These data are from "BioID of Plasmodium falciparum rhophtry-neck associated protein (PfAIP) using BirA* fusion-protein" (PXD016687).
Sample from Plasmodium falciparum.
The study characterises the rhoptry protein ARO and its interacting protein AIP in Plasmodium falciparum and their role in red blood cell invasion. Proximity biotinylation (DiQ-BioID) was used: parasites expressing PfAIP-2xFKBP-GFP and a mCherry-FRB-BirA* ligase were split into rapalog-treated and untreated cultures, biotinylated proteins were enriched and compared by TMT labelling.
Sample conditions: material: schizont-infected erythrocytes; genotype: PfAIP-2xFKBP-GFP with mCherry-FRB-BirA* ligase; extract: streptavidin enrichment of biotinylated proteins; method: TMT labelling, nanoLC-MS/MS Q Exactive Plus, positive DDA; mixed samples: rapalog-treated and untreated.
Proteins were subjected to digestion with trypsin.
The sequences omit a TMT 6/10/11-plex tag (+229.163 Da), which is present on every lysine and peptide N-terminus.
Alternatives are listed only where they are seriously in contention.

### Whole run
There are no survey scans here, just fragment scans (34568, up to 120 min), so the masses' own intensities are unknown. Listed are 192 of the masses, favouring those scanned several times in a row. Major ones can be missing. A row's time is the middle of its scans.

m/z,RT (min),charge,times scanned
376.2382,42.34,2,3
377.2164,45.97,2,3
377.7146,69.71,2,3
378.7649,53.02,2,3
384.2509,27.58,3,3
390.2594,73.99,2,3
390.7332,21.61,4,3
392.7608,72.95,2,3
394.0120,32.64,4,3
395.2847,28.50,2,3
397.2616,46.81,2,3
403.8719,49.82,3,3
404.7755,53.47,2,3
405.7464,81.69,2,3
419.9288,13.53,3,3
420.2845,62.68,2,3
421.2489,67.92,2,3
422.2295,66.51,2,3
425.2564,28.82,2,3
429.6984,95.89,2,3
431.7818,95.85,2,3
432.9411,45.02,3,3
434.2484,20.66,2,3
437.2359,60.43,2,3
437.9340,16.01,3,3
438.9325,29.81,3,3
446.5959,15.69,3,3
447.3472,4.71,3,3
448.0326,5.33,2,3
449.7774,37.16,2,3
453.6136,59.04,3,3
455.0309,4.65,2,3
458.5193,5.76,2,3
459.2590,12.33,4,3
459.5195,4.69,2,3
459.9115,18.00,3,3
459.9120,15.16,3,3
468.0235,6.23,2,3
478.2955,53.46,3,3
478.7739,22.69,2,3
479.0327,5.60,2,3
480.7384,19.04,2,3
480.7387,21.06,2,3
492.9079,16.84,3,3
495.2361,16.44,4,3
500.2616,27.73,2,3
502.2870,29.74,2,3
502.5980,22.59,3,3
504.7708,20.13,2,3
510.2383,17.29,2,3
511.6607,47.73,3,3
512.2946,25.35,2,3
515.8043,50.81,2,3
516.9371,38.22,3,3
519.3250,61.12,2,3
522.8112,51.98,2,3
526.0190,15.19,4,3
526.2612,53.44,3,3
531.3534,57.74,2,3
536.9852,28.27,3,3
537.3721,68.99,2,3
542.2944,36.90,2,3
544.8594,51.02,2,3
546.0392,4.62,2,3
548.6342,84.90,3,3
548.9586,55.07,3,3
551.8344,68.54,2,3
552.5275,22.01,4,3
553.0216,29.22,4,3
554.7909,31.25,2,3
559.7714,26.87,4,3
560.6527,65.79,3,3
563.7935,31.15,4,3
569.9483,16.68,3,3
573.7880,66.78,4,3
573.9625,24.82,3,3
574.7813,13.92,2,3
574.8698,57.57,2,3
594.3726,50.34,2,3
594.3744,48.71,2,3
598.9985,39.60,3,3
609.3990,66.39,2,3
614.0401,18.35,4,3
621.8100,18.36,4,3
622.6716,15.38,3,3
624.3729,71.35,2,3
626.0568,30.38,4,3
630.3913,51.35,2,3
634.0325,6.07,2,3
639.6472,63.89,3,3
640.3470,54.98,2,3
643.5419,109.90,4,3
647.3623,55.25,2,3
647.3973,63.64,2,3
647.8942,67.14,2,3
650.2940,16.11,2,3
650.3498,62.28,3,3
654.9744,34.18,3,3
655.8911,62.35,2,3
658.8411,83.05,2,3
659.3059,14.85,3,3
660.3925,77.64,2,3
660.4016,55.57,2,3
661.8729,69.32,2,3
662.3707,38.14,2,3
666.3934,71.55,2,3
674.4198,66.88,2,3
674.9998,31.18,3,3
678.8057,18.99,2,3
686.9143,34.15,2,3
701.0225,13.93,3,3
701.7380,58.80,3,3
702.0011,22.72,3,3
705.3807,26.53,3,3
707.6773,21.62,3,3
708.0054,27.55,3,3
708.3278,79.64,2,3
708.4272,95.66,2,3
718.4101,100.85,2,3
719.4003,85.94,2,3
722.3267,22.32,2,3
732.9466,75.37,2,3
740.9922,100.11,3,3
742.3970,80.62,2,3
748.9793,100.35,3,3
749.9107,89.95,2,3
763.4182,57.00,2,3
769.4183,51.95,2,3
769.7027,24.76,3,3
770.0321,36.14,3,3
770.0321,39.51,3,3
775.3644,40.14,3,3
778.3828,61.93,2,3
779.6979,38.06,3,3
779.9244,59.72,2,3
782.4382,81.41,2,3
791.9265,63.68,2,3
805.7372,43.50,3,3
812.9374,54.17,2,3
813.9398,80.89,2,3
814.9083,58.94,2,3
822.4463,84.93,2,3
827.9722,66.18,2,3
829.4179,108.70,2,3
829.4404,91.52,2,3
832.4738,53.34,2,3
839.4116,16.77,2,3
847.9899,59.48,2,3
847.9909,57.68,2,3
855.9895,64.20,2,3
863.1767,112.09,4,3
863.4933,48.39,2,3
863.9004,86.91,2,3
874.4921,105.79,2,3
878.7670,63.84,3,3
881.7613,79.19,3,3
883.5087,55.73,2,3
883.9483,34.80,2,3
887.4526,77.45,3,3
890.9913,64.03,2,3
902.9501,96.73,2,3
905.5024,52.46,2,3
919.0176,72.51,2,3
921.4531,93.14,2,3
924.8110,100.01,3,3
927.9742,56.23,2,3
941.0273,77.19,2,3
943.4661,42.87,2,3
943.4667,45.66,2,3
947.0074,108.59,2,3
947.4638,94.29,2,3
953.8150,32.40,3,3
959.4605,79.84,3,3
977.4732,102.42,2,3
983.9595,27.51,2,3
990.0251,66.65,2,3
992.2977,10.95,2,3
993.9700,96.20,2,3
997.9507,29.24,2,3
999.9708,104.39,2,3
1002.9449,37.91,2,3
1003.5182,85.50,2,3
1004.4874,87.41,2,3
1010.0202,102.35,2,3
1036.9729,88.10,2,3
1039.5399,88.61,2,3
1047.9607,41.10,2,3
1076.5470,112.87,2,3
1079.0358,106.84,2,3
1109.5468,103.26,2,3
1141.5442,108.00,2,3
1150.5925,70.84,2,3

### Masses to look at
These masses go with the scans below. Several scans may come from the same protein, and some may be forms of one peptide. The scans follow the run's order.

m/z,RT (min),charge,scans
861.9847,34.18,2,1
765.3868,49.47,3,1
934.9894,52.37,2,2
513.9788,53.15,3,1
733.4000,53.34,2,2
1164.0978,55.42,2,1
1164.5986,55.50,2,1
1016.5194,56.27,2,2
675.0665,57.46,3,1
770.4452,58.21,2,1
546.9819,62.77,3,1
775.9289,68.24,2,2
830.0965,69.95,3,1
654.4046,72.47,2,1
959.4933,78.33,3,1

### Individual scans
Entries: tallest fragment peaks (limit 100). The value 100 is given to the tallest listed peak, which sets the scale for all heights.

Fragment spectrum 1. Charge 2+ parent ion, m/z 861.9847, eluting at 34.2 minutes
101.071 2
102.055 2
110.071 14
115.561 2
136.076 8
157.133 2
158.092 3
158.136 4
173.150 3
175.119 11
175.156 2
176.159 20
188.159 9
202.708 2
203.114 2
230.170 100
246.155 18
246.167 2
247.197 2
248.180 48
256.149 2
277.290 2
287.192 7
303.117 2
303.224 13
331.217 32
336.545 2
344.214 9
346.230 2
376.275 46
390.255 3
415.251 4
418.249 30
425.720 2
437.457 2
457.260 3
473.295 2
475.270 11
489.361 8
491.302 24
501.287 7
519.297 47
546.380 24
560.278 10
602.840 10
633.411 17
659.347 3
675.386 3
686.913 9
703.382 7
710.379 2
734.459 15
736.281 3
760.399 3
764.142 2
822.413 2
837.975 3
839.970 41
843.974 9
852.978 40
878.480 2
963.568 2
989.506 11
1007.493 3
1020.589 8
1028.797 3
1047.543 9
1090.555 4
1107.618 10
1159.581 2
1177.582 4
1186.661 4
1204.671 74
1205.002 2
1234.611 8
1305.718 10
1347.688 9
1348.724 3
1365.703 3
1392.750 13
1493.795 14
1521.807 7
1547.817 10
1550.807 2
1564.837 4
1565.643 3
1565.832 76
Top hit: TSTPSGTQTSGLK, probability 99%
Ion assignments: 230.170 = cleaved tag | 1204.671 = y10 | 519.297 = b3 | 376.275 = y1 | 852.978 = prec-H2O^2 | 331.217 = b1 | 418.249 = b2 | 546.380 = y3 | 491.302 = a3 | 633.411 = y4 | 734.459 = y5 | 1392.750 = y12 | 303.224 = a1 | 989.506 = b8 | 602.840 = y10^2 | 1107.618 = y9 | 1305.718 = y11 | 1347.688 = b12 | 1020.589 = y8 | 1234.611 = b11 | 489.361 = y2 | 501.287 = b3-H2O | 703.382 = b5 | 1186.661 = y10-H2O | 1177.582 = b10 | 1090.555 = b9 | 760.399 = b6 | 390.255 = a2 | 675.386 = a5 | 963.568 = y7 | 1159.581 = b10-H2O | 101.071 = Imm-Q

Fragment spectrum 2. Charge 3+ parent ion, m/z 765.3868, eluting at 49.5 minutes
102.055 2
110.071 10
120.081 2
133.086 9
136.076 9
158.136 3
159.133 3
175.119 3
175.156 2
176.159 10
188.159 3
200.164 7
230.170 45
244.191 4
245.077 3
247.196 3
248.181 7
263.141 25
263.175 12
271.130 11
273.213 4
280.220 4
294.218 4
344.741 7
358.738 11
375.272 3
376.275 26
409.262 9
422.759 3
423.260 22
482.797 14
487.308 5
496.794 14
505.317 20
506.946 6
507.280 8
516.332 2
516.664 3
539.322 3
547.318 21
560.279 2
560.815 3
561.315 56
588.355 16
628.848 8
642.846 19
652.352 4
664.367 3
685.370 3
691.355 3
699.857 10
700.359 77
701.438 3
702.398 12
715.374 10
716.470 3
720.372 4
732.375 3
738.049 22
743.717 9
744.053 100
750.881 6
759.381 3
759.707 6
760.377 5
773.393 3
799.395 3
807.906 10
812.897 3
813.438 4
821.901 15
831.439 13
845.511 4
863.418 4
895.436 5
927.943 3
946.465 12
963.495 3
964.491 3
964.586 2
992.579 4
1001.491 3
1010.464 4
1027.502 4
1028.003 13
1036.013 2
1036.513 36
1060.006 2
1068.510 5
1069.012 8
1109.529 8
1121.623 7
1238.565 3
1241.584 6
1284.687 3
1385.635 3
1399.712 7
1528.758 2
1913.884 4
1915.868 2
Top hit: KEEFEYDENM[+15.9949]EK, probability 99%
Ion assignments: 744.053 = prec-CH4SO^3 | 700.359 = b7^2 | 561.315 = b5^2 | 230.170 = cleaved tag | 376.275 = y1 | 423.260 = b3^2 | 505.317 = y2 | 642.846 = b6^2 | 588.355 = y3-CH4SO | 821.901 = b9^2 | 496.794 = b4^2 | 831.439 = y5-CH4SO | 702.398 = y4-CH4SO | 946.465 = y6-CH4SO | 358.738 = b2^2 | 136.076 = Imm-Y | 1109.529 = y7-CH4SO | 1399.712 = b7 | 1121.623 = b5 | 759.707 = prec-NH3^3 | 487.308 = y2-H2O | 895.436 = y5 | 294.218 = b1^2 | 845.511 = b3 | 652.352 = y3 | 992.579 = b4 | 1010.464 = y6 | 1385.635 = y9-CH4SO | 1238.565 = y8-CH4SO | 1284.687 = b6 | 759.381 = prec-H2O^3 | 691.355 = b7-H2O^2 | 812.897 = b9-H2O^2 | 716.470 = b2 | 102.055 = Imm-E | 964.586 = a4 | 120.081 = Imm-F | 1528.758 = b8

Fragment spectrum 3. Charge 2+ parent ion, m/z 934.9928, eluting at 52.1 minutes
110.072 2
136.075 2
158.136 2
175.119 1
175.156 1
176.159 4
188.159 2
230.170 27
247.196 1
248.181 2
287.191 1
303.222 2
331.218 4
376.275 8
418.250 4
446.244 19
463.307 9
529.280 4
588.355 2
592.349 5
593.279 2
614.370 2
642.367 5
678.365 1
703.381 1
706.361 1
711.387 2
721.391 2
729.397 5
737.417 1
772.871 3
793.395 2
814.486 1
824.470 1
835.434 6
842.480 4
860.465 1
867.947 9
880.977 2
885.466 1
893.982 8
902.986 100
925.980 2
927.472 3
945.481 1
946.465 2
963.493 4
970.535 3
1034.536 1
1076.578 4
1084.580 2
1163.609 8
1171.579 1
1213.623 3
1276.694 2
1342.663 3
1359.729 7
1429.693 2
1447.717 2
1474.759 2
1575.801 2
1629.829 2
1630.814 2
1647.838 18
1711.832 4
Top hit: TDM[+15.9949]LSIQNEESK, probability 50%; else TDM[+15.9949]LSLQNEESK, probability 50%
Leucine and isoleucine cannot be told apart here.
Ion assignments for the first candidate: 902.986 = prec-CH4SO^2 | 230.170 = cleaved tag | 446.244 = b2 | 463.307 = y2 | 376.275 = y1 | 1163.609 = y8 | 1359.729 = y10-CH4SO | 835.434 = y5 | 592.349 = y3 | 729.397 = b5-CH4SO | 642.367 = b4-CH4SO | 529.280 = b3-CH4SO | 963.493 = y6 | 331.218 = b1 | 1076.578 = y7 | 418.250 = a2 | 842.480 = b6-CH4SO | 970.535 = b7-CH4SO | 1342.663 = b10-CH4SO | 1213.623 = b9-CH4SO | 1474.759 = y11-CH4SO | 721.391 = y4 | 303.222 = a1 | 1276.694 = y9 | 925.980 = prec-H2O^2 | 946.465 = y6-NH3 | 1084.580 = b8-CH4SO | 1429.693 = b11-CH4SO | 593.279 = b3 | 793.395 = b5 | 945.481 = y6-H2O | 1034.536 = b7 | 703.381 = y4-H2O | 678.365 = a4 | 706.361 = b4

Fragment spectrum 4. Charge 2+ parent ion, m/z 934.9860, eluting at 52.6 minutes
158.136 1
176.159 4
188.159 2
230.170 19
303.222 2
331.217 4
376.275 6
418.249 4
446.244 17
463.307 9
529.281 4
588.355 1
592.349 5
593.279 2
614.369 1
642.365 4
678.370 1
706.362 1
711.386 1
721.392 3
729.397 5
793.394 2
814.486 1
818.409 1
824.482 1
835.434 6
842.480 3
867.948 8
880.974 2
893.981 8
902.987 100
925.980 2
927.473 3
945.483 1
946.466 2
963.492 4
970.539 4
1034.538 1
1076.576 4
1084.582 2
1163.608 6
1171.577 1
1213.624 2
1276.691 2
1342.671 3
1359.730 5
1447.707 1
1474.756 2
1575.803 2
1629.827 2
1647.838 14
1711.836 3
Top hit: TDM[+15.9949]LSIQNEESK, probability 50%; else TDM[+15.9949]LSLQNEESK, probability 50%
Leucine and isoleucine cannot be told apart here.
Ion assignments for the first candidate: 902.987 = prec-CH4SO^2 | 230.170 = cleaved tag | 446.244 = b2 | 463.307 = y2 | 1163.608 = y8 | 835.434 = y5 | 376.275 = y1 | 1359.730 = y10-CH4SO | 592.349 = y3 | 729.397 = b5-CH4SO | 963.492 = y6 | 529.281 = b3-CH4SO | 1076.576 = y7 | 418.249 = a2 | 331.217 = b1 | 642.365 = b4-CH4SO | 970.539 = b7-CH4SO | 842.480 = b6-CH4SO | 721.392 = y4 | 1342.671 = b10-CH4SO | 1276.691 = y9 | 303.222 = a1 | 1213.624 = b9-CH4SO | 593.279 = b3 | 1474.756 = y11-CH4SO | 925.980 = prec-H2O^2 | 946.466 = y6-NH3 | 1084.582 = b8-CH4SO | 793.394 = b5 | 706.362 = b4 | 945.483 = y6-H2O | 1034.538 = b7 | 678.370 = a4 | 818.409 = y5-NH3

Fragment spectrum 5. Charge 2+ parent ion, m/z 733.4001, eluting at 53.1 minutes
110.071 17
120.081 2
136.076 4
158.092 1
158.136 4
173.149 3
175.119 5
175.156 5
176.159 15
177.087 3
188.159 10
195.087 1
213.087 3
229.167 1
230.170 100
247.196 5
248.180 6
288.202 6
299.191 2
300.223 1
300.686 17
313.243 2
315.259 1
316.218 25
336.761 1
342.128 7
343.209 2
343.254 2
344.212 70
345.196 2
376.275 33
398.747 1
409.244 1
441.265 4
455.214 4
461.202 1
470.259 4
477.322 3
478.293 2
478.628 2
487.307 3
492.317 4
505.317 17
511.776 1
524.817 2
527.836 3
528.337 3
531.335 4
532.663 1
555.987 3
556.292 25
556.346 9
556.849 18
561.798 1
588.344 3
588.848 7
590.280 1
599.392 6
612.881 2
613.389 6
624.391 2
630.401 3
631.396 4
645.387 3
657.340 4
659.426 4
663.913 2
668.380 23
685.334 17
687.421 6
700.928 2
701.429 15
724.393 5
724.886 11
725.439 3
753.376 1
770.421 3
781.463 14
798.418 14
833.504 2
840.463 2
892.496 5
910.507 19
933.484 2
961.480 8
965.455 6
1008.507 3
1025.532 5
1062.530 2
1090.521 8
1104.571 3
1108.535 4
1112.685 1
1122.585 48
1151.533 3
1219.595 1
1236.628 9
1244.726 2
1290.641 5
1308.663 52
Top hit: NPDELYEK, probability 99%
Ion assignments: 230.170 = cleaved tag | 344.212 = b1 | 1122.585 = y7 | 376.275 = y1 | 556.292 = b3 | 316.218 = a1 | 668.380 = y3 | 910.507 = y5 | 685.334 = b4 | 505.317 = y2 | 798.418 = b5 | 781.463 = y4 | 724.886 = prec-NH3^2 | 961.480 = b6 | 1090.521 = b7 | 342.128 = int(PDE) | 1025.532 = y6 | 892.496 = y5-H2O | 724.393 = prec-H2O^2 | 136.076 = Imm-Y | 441.265 = b2 | 657.340 = a4 | 455.214 = int(PDEL) | 1104.571 = y7-H2O | 770.421 = a5 | 213.087 = int(PD) | 487.307 = y2-H2O | 1008.507 = y6-NH3 | 933.484 = a6 | 1062.530 = a7 | 561.798 = y7^2

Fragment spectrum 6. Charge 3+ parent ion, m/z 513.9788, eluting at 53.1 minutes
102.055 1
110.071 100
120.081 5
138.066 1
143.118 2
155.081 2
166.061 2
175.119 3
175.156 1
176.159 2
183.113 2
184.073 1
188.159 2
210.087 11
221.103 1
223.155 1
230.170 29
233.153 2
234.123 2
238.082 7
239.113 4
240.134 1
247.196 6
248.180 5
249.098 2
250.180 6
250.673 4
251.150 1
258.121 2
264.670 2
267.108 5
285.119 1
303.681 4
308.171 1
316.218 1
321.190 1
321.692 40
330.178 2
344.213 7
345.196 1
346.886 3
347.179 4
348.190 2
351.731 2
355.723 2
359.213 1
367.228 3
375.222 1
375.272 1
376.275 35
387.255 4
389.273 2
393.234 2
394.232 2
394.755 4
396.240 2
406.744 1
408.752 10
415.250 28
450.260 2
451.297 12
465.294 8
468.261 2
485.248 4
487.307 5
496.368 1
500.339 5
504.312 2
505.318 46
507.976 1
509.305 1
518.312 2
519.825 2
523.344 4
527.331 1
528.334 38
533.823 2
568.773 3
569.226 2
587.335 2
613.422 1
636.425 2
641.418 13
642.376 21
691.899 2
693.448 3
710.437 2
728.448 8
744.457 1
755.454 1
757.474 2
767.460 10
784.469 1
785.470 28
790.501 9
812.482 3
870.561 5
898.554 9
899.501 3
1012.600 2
Top hit: NAIISGIHEK, probability 99%
Ion assignments: 110.071 = Imm-H | 505.318 = y2 | 321.692 = y3^2 | 528.334 = b3 | 376.275 = y1 | 230.170 = cleaved tag | 785.470 = b6 | 415.250 = b2 | 642.376 = y3 | 641.418 = b4 | 767.460 = b6-H2O | 898.554 = b7 | 728.448 = b5 | 344.213 = b1 | 267.108 = int(HE) | 487.307 = y2-H2O | 870.561 = a7 | 500.339 = a3 | 387.255 = a2 | 239.113 = int(HE-CO) | 812.482 = y5 | 450.260 = y6^2 | 249.098 = int(HE-H2O) | 710.437 = b5-H2O | 1012.600 = y7 | 518.312 = b8^2 | 757.474 = a6 | 755.454 = y4 | 507.976 = prec-H2O^3 | 613.422 = a4 | 406.744 = y5^2 | 316.218 = a1 | 223.155 = int(IH-CO) | 251.150 = int(IH) | 308.171 = int(GIH) | 509.305 = b8-H2O^2 | 102.055 = Imm-E

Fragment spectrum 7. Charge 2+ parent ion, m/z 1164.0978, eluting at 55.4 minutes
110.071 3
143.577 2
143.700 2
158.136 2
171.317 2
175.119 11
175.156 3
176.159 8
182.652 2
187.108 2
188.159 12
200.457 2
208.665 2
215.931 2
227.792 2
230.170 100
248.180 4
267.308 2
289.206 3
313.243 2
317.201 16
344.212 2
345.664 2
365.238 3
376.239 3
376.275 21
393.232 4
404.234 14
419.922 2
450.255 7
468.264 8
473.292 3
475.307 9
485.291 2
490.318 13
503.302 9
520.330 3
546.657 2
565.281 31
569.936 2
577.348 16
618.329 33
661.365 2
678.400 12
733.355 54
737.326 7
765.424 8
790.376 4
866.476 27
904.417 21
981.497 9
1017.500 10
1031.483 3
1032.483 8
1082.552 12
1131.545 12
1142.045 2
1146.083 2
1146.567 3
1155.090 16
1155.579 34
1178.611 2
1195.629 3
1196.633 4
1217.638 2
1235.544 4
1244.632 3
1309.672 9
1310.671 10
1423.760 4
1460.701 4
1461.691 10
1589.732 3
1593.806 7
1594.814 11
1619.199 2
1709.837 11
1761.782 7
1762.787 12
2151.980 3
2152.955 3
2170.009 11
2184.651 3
Top hit: SSVDDGNINLTDTSTSNK selected as M+1, probability 99%
Ion assignments: 230.170 = cleaved tag | 733.355 = b5 | 618.329 = b4 | 866.476 = y6 | 376.275 = y1 | 904.417 = b7 | 1155.090 = prec-NH3^2 | 577.348 = y3 | 317.201 = b1 | 404.234 = b2 | 490.318 = y2 | 1082.552 = y8 | 678.400 = y4 | 1131.545 = b9 | 1594.814 = y13 iso1 | 1310.671 = y10 iso1 | 1017.500 = b8 | 475.307 = a3 | 503.302 = b3 | 981.497 = y7 | 1309.672 = y10 | 765.424 = y5 | 1593.806 = y13 | 790.376 = b6 | 1460.701 = b12 | 1196.633 = y9 iso1 | 1244.632 = b10 | 1195.629 = y9 | 376.239 = a2 | 289.206 = a1 | 473.292 = y2-NH3 | 485.291 = b3-H2O | 661.365 = y4-NH3 | 1178.611 = y9-NH3 | 187.108 = int(SV)

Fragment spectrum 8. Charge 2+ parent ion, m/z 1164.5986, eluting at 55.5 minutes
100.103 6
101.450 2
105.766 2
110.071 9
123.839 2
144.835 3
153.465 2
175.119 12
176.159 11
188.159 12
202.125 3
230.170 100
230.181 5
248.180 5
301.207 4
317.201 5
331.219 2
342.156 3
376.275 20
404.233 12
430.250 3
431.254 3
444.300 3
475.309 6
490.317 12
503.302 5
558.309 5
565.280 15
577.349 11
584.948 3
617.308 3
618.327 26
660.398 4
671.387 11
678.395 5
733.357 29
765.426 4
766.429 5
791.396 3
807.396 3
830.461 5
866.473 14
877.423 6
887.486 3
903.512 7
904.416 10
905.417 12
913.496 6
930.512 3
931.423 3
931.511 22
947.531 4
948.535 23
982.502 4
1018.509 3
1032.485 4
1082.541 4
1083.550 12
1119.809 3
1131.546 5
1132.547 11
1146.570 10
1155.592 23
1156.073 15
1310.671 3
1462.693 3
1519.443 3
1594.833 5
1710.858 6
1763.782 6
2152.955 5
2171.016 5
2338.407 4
Top hit: SSVDDGNINLTDTSTSNK selected as M+2, probability 95%
Ion assignments: 230.170 = cleaved tag | 733.357 = b5 | 618.327 = b4 | 376.275 = y1 | 866.473 = y6 | 905.417 = b7 iso1 | 404.233 = b2 | 490.317 = y2 | 1083.550 = y8 iso1 | 577.349 = y3 | 1132.547 = b9 iso1 | 904.416 = b7 | 475.309 = a3 | 678.395 = y4 | 317.201 = b1 | 503.302 = b3 | 1131.546 = b9 | 766.429 = y5 iso1 | 1082.541 = y8 | 765.426 = y5

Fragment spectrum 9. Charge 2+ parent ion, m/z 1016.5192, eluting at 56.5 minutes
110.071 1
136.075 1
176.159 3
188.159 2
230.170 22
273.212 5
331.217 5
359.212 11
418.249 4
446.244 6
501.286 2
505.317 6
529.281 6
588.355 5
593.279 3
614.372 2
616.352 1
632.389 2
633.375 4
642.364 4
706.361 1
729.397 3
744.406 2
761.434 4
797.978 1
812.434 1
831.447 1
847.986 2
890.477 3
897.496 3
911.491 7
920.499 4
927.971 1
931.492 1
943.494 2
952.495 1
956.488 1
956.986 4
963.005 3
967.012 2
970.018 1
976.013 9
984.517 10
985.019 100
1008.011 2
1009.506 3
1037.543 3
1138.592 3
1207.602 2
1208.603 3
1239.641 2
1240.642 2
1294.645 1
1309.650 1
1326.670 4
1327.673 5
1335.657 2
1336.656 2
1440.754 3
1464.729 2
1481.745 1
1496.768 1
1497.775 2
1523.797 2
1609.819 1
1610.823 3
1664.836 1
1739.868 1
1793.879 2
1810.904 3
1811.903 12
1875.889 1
Top hit: ESM[+15.9949]ISTTFEQQKE, probability 99%
Ion assignments: 230.170 = cleaved tag | 359.212 = b1 | 984.517 = prec-CH4SO^2 | 529.281 = b3-CH4SO | 505.317 = y2 | 446.244 = b2 | 331.217 = a1 | 1327.673 = y9 iso1 | 642.364 = b4-CH4SO | 761.434 = y4 | 1326.670 = y9 | 418.249 = a2 | 633.375 = y3 | 1138.592 = y7 | 890.477 = y5 | 729.397 = b5-CH4SO | 593.279 = b3 | 1037.543 = y6 | 1208.603 = b9-CH4SO iso1 | 1207.602 = b9-CH4SO | 1240.642 = y8 iso1 | 1008.011 = prec-NH3^2 | 744.406 = y4-NH3 | 1239.641 = y8 | 1336.656 = b10-CH4SO iso1 | 1335.657 = b10-CH4SO | 706.361 = b4 | 616.352 = y3-NH3 | 931.492 = b7-CH4SO | 1609.819 = y12-CH4SO | 1309.650 = y9-NH3

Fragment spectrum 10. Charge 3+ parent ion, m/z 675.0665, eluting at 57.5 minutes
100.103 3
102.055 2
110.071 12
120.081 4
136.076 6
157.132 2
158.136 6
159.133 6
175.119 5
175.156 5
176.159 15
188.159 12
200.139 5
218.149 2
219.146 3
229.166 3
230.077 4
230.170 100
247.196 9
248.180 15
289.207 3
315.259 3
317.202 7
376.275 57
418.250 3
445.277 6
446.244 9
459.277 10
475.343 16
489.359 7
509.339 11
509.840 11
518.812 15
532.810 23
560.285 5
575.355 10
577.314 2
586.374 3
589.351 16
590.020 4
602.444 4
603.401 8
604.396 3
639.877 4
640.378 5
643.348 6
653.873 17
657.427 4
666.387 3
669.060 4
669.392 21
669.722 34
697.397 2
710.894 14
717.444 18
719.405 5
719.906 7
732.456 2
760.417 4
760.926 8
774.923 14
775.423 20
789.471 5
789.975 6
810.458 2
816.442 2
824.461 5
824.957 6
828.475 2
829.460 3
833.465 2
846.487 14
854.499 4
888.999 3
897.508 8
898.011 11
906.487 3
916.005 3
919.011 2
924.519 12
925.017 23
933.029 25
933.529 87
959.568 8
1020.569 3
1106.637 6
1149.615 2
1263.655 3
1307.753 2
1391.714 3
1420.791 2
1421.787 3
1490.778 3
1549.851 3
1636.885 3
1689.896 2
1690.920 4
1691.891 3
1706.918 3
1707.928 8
Top hit: SENKFLENQVK, probability 99%
Ion assignments: 230.170 = cleaved tag | 376.275 = y1 | 669.722 = prec-NH3^3 iso1 | 532.810 = b5^2 | 669.392 = prec-NH3^3 | 775.423 = b9^2 iso1 | 717.444 = y4 | 653.873 = b7^2 | 475.343 = y2 | 589.351 = b6^2 | 774.923 = b9^2 | 710.894 = b8^2 | 846.487 = y5 | 459.277 = b4^2 | 446.244 = b2 | 959.568 = y6 | 603.401 = y3 | 317.202 = b1 | 824.957 = b10^2 iso1 | 789.975 = y9^2 iso1 | 1106.637 = y7 | 560.285 = b3 | 789.471 = y9^2 | 824.461 = b10^2 | 669.060 = prec-H2O^3 | 120.081 = Imm-F | 586.374 = y3-NH3 | 289.207 = a1 | 829.460 = y5-NH3 | 1421.787 = b8 iso1 | 418.250 = a2 | 1420.791 = b8 | 828.475 = y5-H2O | 102.055 = Imm-E | 732.456 = y8^2

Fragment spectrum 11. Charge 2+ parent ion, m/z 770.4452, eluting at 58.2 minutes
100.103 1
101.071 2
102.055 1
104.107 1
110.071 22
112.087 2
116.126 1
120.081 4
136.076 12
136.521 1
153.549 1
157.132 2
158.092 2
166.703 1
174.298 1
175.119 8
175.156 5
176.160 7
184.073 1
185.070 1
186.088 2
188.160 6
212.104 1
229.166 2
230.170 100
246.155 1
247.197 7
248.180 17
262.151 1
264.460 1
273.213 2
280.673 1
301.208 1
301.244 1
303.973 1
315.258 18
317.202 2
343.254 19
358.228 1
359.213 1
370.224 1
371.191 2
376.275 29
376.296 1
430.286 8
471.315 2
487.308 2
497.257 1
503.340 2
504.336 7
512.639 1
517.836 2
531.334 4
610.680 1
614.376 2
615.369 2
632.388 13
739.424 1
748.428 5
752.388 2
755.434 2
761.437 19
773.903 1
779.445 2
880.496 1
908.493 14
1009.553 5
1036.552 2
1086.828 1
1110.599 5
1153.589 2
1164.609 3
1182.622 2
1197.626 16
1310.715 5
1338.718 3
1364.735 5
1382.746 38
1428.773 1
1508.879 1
Top hit: ISTTFEQQK, probability 99%
Ion assignments: 230.170 = cleaved tag | 376.275 = y1 | 761.437 = y4 | 343.254 = b1 | 315.258 = a1 | 1197.626 = y8 | 908.493 = b6 | 632.388 = b4 | 430.286 = b2 | 504.336 = y2 | 1110.599 = y7 | 1009.553 = y6 | 531.334 = b3 | 120.081 = Imm-F | 1164.609 = b8 | 779.445 = b5 | 1036.552 = b7 | 487.308 = y2-NH3 | 615.369 = y3-NH3 | 503.340 = a3 | 614.376 = b4-H2O | 101.071 = Imm-Q | 880.496 = a6 | 102.055 = Imm-E

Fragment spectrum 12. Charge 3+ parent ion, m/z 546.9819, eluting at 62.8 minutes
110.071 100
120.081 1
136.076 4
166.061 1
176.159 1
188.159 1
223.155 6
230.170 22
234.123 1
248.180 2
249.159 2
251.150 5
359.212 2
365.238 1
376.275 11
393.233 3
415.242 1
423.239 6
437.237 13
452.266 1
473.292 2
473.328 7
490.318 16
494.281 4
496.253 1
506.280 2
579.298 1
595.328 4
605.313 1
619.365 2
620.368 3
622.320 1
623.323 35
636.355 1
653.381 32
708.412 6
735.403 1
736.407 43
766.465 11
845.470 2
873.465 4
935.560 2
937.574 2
Top hit: YTELHIYNK, probability 99%
Ion assignments: 110.071 = Imm-H | 736.407 = b4 | 623.323 = b3 | 653.381 = y3 | 230.170 = cleaved tag | 490.318 = y2 | 437.237 = b5^2 | 766.465 = y4 | 376.275 = y1 | 223.155 = int(LH-CO) | 708.412 = a4 | 251.150 = int(LH) | 595.328 = a3 | 494.281 = b2 | 136.076 = Imm-Y | 873.465 = b5 | 393.233 = b1 | 473.292 = y2-NH3 | 845.470 = a5 | 452.266 = y5^2 | 605.313 = b3-H2O | 636.355 = y3-NH3 | 365.238 = a1

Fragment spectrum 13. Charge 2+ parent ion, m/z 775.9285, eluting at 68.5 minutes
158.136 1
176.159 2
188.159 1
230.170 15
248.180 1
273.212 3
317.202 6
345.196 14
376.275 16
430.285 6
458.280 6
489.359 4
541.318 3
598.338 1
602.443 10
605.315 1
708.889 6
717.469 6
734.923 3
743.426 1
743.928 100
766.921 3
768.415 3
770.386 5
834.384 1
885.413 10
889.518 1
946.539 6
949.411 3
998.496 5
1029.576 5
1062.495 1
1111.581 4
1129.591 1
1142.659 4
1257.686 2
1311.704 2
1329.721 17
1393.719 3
Top hit: DLM[+15.9949]GGDDLIK, probability 99%
Ion assignments: 743.928 = prec-CH4SO^2 | 376.275 = y1 | 230.170 = cleaved tag | 345.196 = b1 | 602.443 = y3 | 885.413 = b7-CH4SO | 458.280 = b2 | 717.469 = y4 | 430.285 = a2 | 317.202 = a1 | 946.539 = y7 | 770.386 = b6-CH4SO | 1029.576 = y8-CH4SO | 998.496 = b8-CH4SO | 1111.581 = b9-CH4SO | 489.359 = y2 | 1142.659 = y9-CH4SO | 541.318 = b3-CH4SO | 766.921 = prec-H2O^2 | 949.411 = b7 | 889.518 = y6 | 605.315 = b3 | 1062.495 = b8 | 834.384 = b6 | 598.338 = b4-CH4SO

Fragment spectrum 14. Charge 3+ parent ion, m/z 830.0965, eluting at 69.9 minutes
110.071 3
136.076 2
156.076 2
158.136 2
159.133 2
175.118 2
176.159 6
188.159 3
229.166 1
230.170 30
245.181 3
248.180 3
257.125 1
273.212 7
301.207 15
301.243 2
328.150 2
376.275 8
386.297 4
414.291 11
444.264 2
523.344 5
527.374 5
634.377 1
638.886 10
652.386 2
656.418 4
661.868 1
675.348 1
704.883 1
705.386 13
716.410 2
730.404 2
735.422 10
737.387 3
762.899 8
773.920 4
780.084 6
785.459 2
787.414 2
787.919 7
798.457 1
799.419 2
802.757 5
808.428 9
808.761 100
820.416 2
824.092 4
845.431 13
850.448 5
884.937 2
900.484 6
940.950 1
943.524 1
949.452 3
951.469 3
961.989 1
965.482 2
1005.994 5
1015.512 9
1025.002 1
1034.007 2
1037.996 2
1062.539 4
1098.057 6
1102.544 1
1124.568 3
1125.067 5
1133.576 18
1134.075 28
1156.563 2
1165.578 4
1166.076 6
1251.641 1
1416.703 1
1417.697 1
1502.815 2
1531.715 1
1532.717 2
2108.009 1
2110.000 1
Top hit: AILEEDDSKDDM[+15.9949]EFK, probability 99%
Ion assignments: 808.761 = prec-CH4SO^3 | 230.170 = cleaved tag | 301.207 = b1 | 845.431 = b11^2 | 705.386 = y8-CH4SO^2 | 414.291 = b2 | 735.422 = y4-CH4SO | 1015.512 = b7 | 376.275 = y1 | 787.919 = b10^2 | 273.212 = a1 | 900.484 = b6 | 523.344 = y2 | 527.374 = b3 | 850.448 = y5-CH4SO | 1005.994 = y13-CH4SO^2 | 656.418 = b4 | 386.297 = a2 | 824.092 = prec-H2O^3 | 737.387 = y8^2 | 652.386 = y3 | 730.404 = b9^2 | 965.482 = y6-CH4SO | 785.459 = b5 | 799.419 = y4 | 1037.996 = y13^2 | 634.377 = y3-H2O | 675.348 = int(DDSK) | 1102.544 = b8

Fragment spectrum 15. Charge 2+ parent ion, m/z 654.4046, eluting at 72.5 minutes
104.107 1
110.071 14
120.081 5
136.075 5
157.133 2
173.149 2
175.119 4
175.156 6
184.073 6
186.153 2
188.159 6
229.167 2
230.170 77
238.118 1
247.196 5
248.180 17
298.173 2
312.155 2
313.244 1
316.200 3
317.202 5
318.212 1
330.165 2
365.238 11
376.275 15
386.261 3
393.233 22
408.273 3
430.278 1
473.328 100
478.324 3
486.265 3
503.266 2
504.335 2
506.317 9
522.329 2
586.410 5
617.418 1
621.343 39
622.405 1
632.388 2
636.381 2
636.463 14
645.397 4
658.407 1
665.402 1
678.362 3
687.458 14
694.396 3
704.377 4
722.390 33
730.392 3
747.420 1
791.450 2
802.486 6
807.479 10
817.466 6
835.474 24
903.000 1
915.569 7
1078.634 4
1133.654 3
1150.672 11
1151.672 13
Top hit: YLDTIPK, probability 99%
Ion assignments: 473.328 = y2 | 230.170 = cleaved tag | 621.343 = b3 | 722.390 = b4 | 835.474 = b5 | 393.233 = b1 | 376.275 = y1 | 687.458 = y4 | 365.238 = a1 | 807.479 = a5 | 506.317 = b2 | 915.569 = y6 | 802.486 = y5 | 817.466 = b5-H2O | 136.075 = Imm-Y | 586.410 = y3 | 645.397 = prec-H2O^2 | 704.377 = b4-H2O | 694.396 = a4 | 478.324 = a2 | 330.165 = int(LDT) | 312.155 = int(LDT-H2O)

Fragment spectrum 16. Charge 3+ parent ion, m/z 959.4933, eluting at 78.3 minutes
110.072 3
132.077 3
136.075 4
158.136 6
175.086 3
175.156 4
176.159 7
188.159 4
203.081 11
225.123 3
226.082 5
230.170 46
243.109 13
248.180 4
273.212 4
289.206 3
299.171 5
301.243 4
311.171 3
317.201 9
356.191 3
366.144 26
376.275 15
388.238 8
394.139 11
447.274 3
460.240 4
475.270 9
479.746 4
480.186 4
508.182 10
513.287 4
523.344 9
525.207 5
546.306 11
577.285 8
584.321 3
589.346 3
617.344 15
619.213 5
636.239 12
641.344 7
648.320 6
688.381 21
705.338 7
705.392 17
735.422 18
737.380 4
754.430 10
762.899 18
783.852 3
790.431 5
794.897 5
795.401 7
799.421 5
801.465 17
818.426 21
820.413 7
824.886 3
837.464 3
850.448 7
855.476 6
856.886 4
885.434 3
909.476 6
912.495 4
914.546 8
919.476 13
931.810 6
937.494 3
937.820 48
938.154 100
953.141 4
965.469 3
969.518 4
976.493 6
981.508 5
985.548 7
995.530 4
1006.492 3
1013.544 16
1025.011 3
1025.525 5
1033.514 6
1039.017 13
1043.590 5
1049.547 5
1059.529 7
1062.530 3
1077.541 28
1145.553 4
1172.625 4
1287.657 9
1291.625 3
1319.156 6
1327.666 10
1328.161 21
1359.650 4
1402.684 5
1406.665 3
Top hit: SASAAAILEEDDSKDDM[+15.9949]EFK selected as M+1, probability 99%
Ion assignments: 938.154 = prec-CH4SO^3 iso1 | 937.820 = prec-CH4SO^3 | 230.170 = cleaved tag | 688.381 = b6 | 762.899 = y9-CH4SO^2 | 735.422 = y4-CH4SO | 801.465 = b7 | 617.344 = b5 | 376.275 = y1 | 1039.017 = b16^2 | 546.306 = b4 | 1287.657 = b11 | 523.344 = y2 | 317.201 = b1 | 475.270 = b3 | 388.238 = b2 | 914.546 = b8 | 850.448 = y5-CH4SO | 795.401 = y9^2 iso1 | 981.508 = b15^2 | 1402.684 = b12 | 1043.590 = b9 | 794.897 = y9^2 | 799.421 = y4 | 737.380 = y8^2 | 953.141 = prec-H2O^3 | 1172.625 = b10 | 589.346 = a5 | 965.469 = y6-CH4SO | 447.274 = a3 | 289.206 = a1

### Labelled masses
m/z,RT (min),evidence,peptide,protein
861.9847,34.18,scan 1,TSTPSGTQTSGLK,Rhoptry-associated protein 1 (C5HEV6)
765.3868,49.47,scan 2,KEEFEYDENM[+15.9949]EK,Rhoptry-associated protein 1 (C5HEV6)
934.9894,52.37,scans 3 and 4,TDM[+15.9949]LSIQNEESK (I or L uncertain),Rhoptry-associated protein 1 (C5HEV6)
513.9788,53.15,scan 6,NAIISGIHEK,Rhoptry-associated protein 1 (C5HEV6)
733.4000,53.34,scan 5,NPDELYEK,Rhoptry-associated protein 1 (C5HEV6)
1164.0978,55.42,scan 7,SSVDDGNINLTDTSTSNK selected as M+1,Rhoptry-associated protein 1 (C5HEV6)
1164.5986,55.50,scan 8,SSVDDGNINLTDTSTSNK selected as M+2,Rhoptry-associated protein 1 (C5HEV6)
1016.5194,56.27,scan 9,ESM[+15.9949]ISTTFEQQKE,Rhoptry-associated protein 1 (C5HEV6)
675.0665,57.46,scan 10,SENKFLENQVK,Rhoptry-associated protein 1 (C5HEV6)
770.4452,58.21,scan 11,ISTTFEQQK,Rhoptry-associated protein 1 (C5HEV6)
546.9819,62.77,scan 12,YTELHIYNK,Rhoptry-associated protein 1 (C5HEV6)
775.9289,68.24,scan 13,DLM[+15.9949]GGDDLIK,Rhoptry-associated protein 1 (C5HEV6)
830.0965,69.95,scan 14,AILEEDDSKDDM[+15.9949]EFK,Rhoptry-associated protein 1 (C5HEV6)
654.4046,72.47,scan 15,YLDTIPK,Uncharacterized protein (Q8IJI6)
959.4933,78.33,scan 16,SASAAAILEEDDSKDDM[+15.9949]EFK selected as M+1,Rhoptry-associated protein 1 (C5HEV6)

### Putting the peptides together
- Scans 1, 2, 3, 4, 5, 6, 7, 8, 9, 10, 11, 12, 13, 14 and 16: 13 peptides of Rhoptry-associated protein 1 (C5HEV6). These scans cover residues 72-89, 102-121, 129-141, 240-251, 275-285, 375-387, 477-486, 553-560, 595-603, 622-631 and 712-723 of its 785 residues.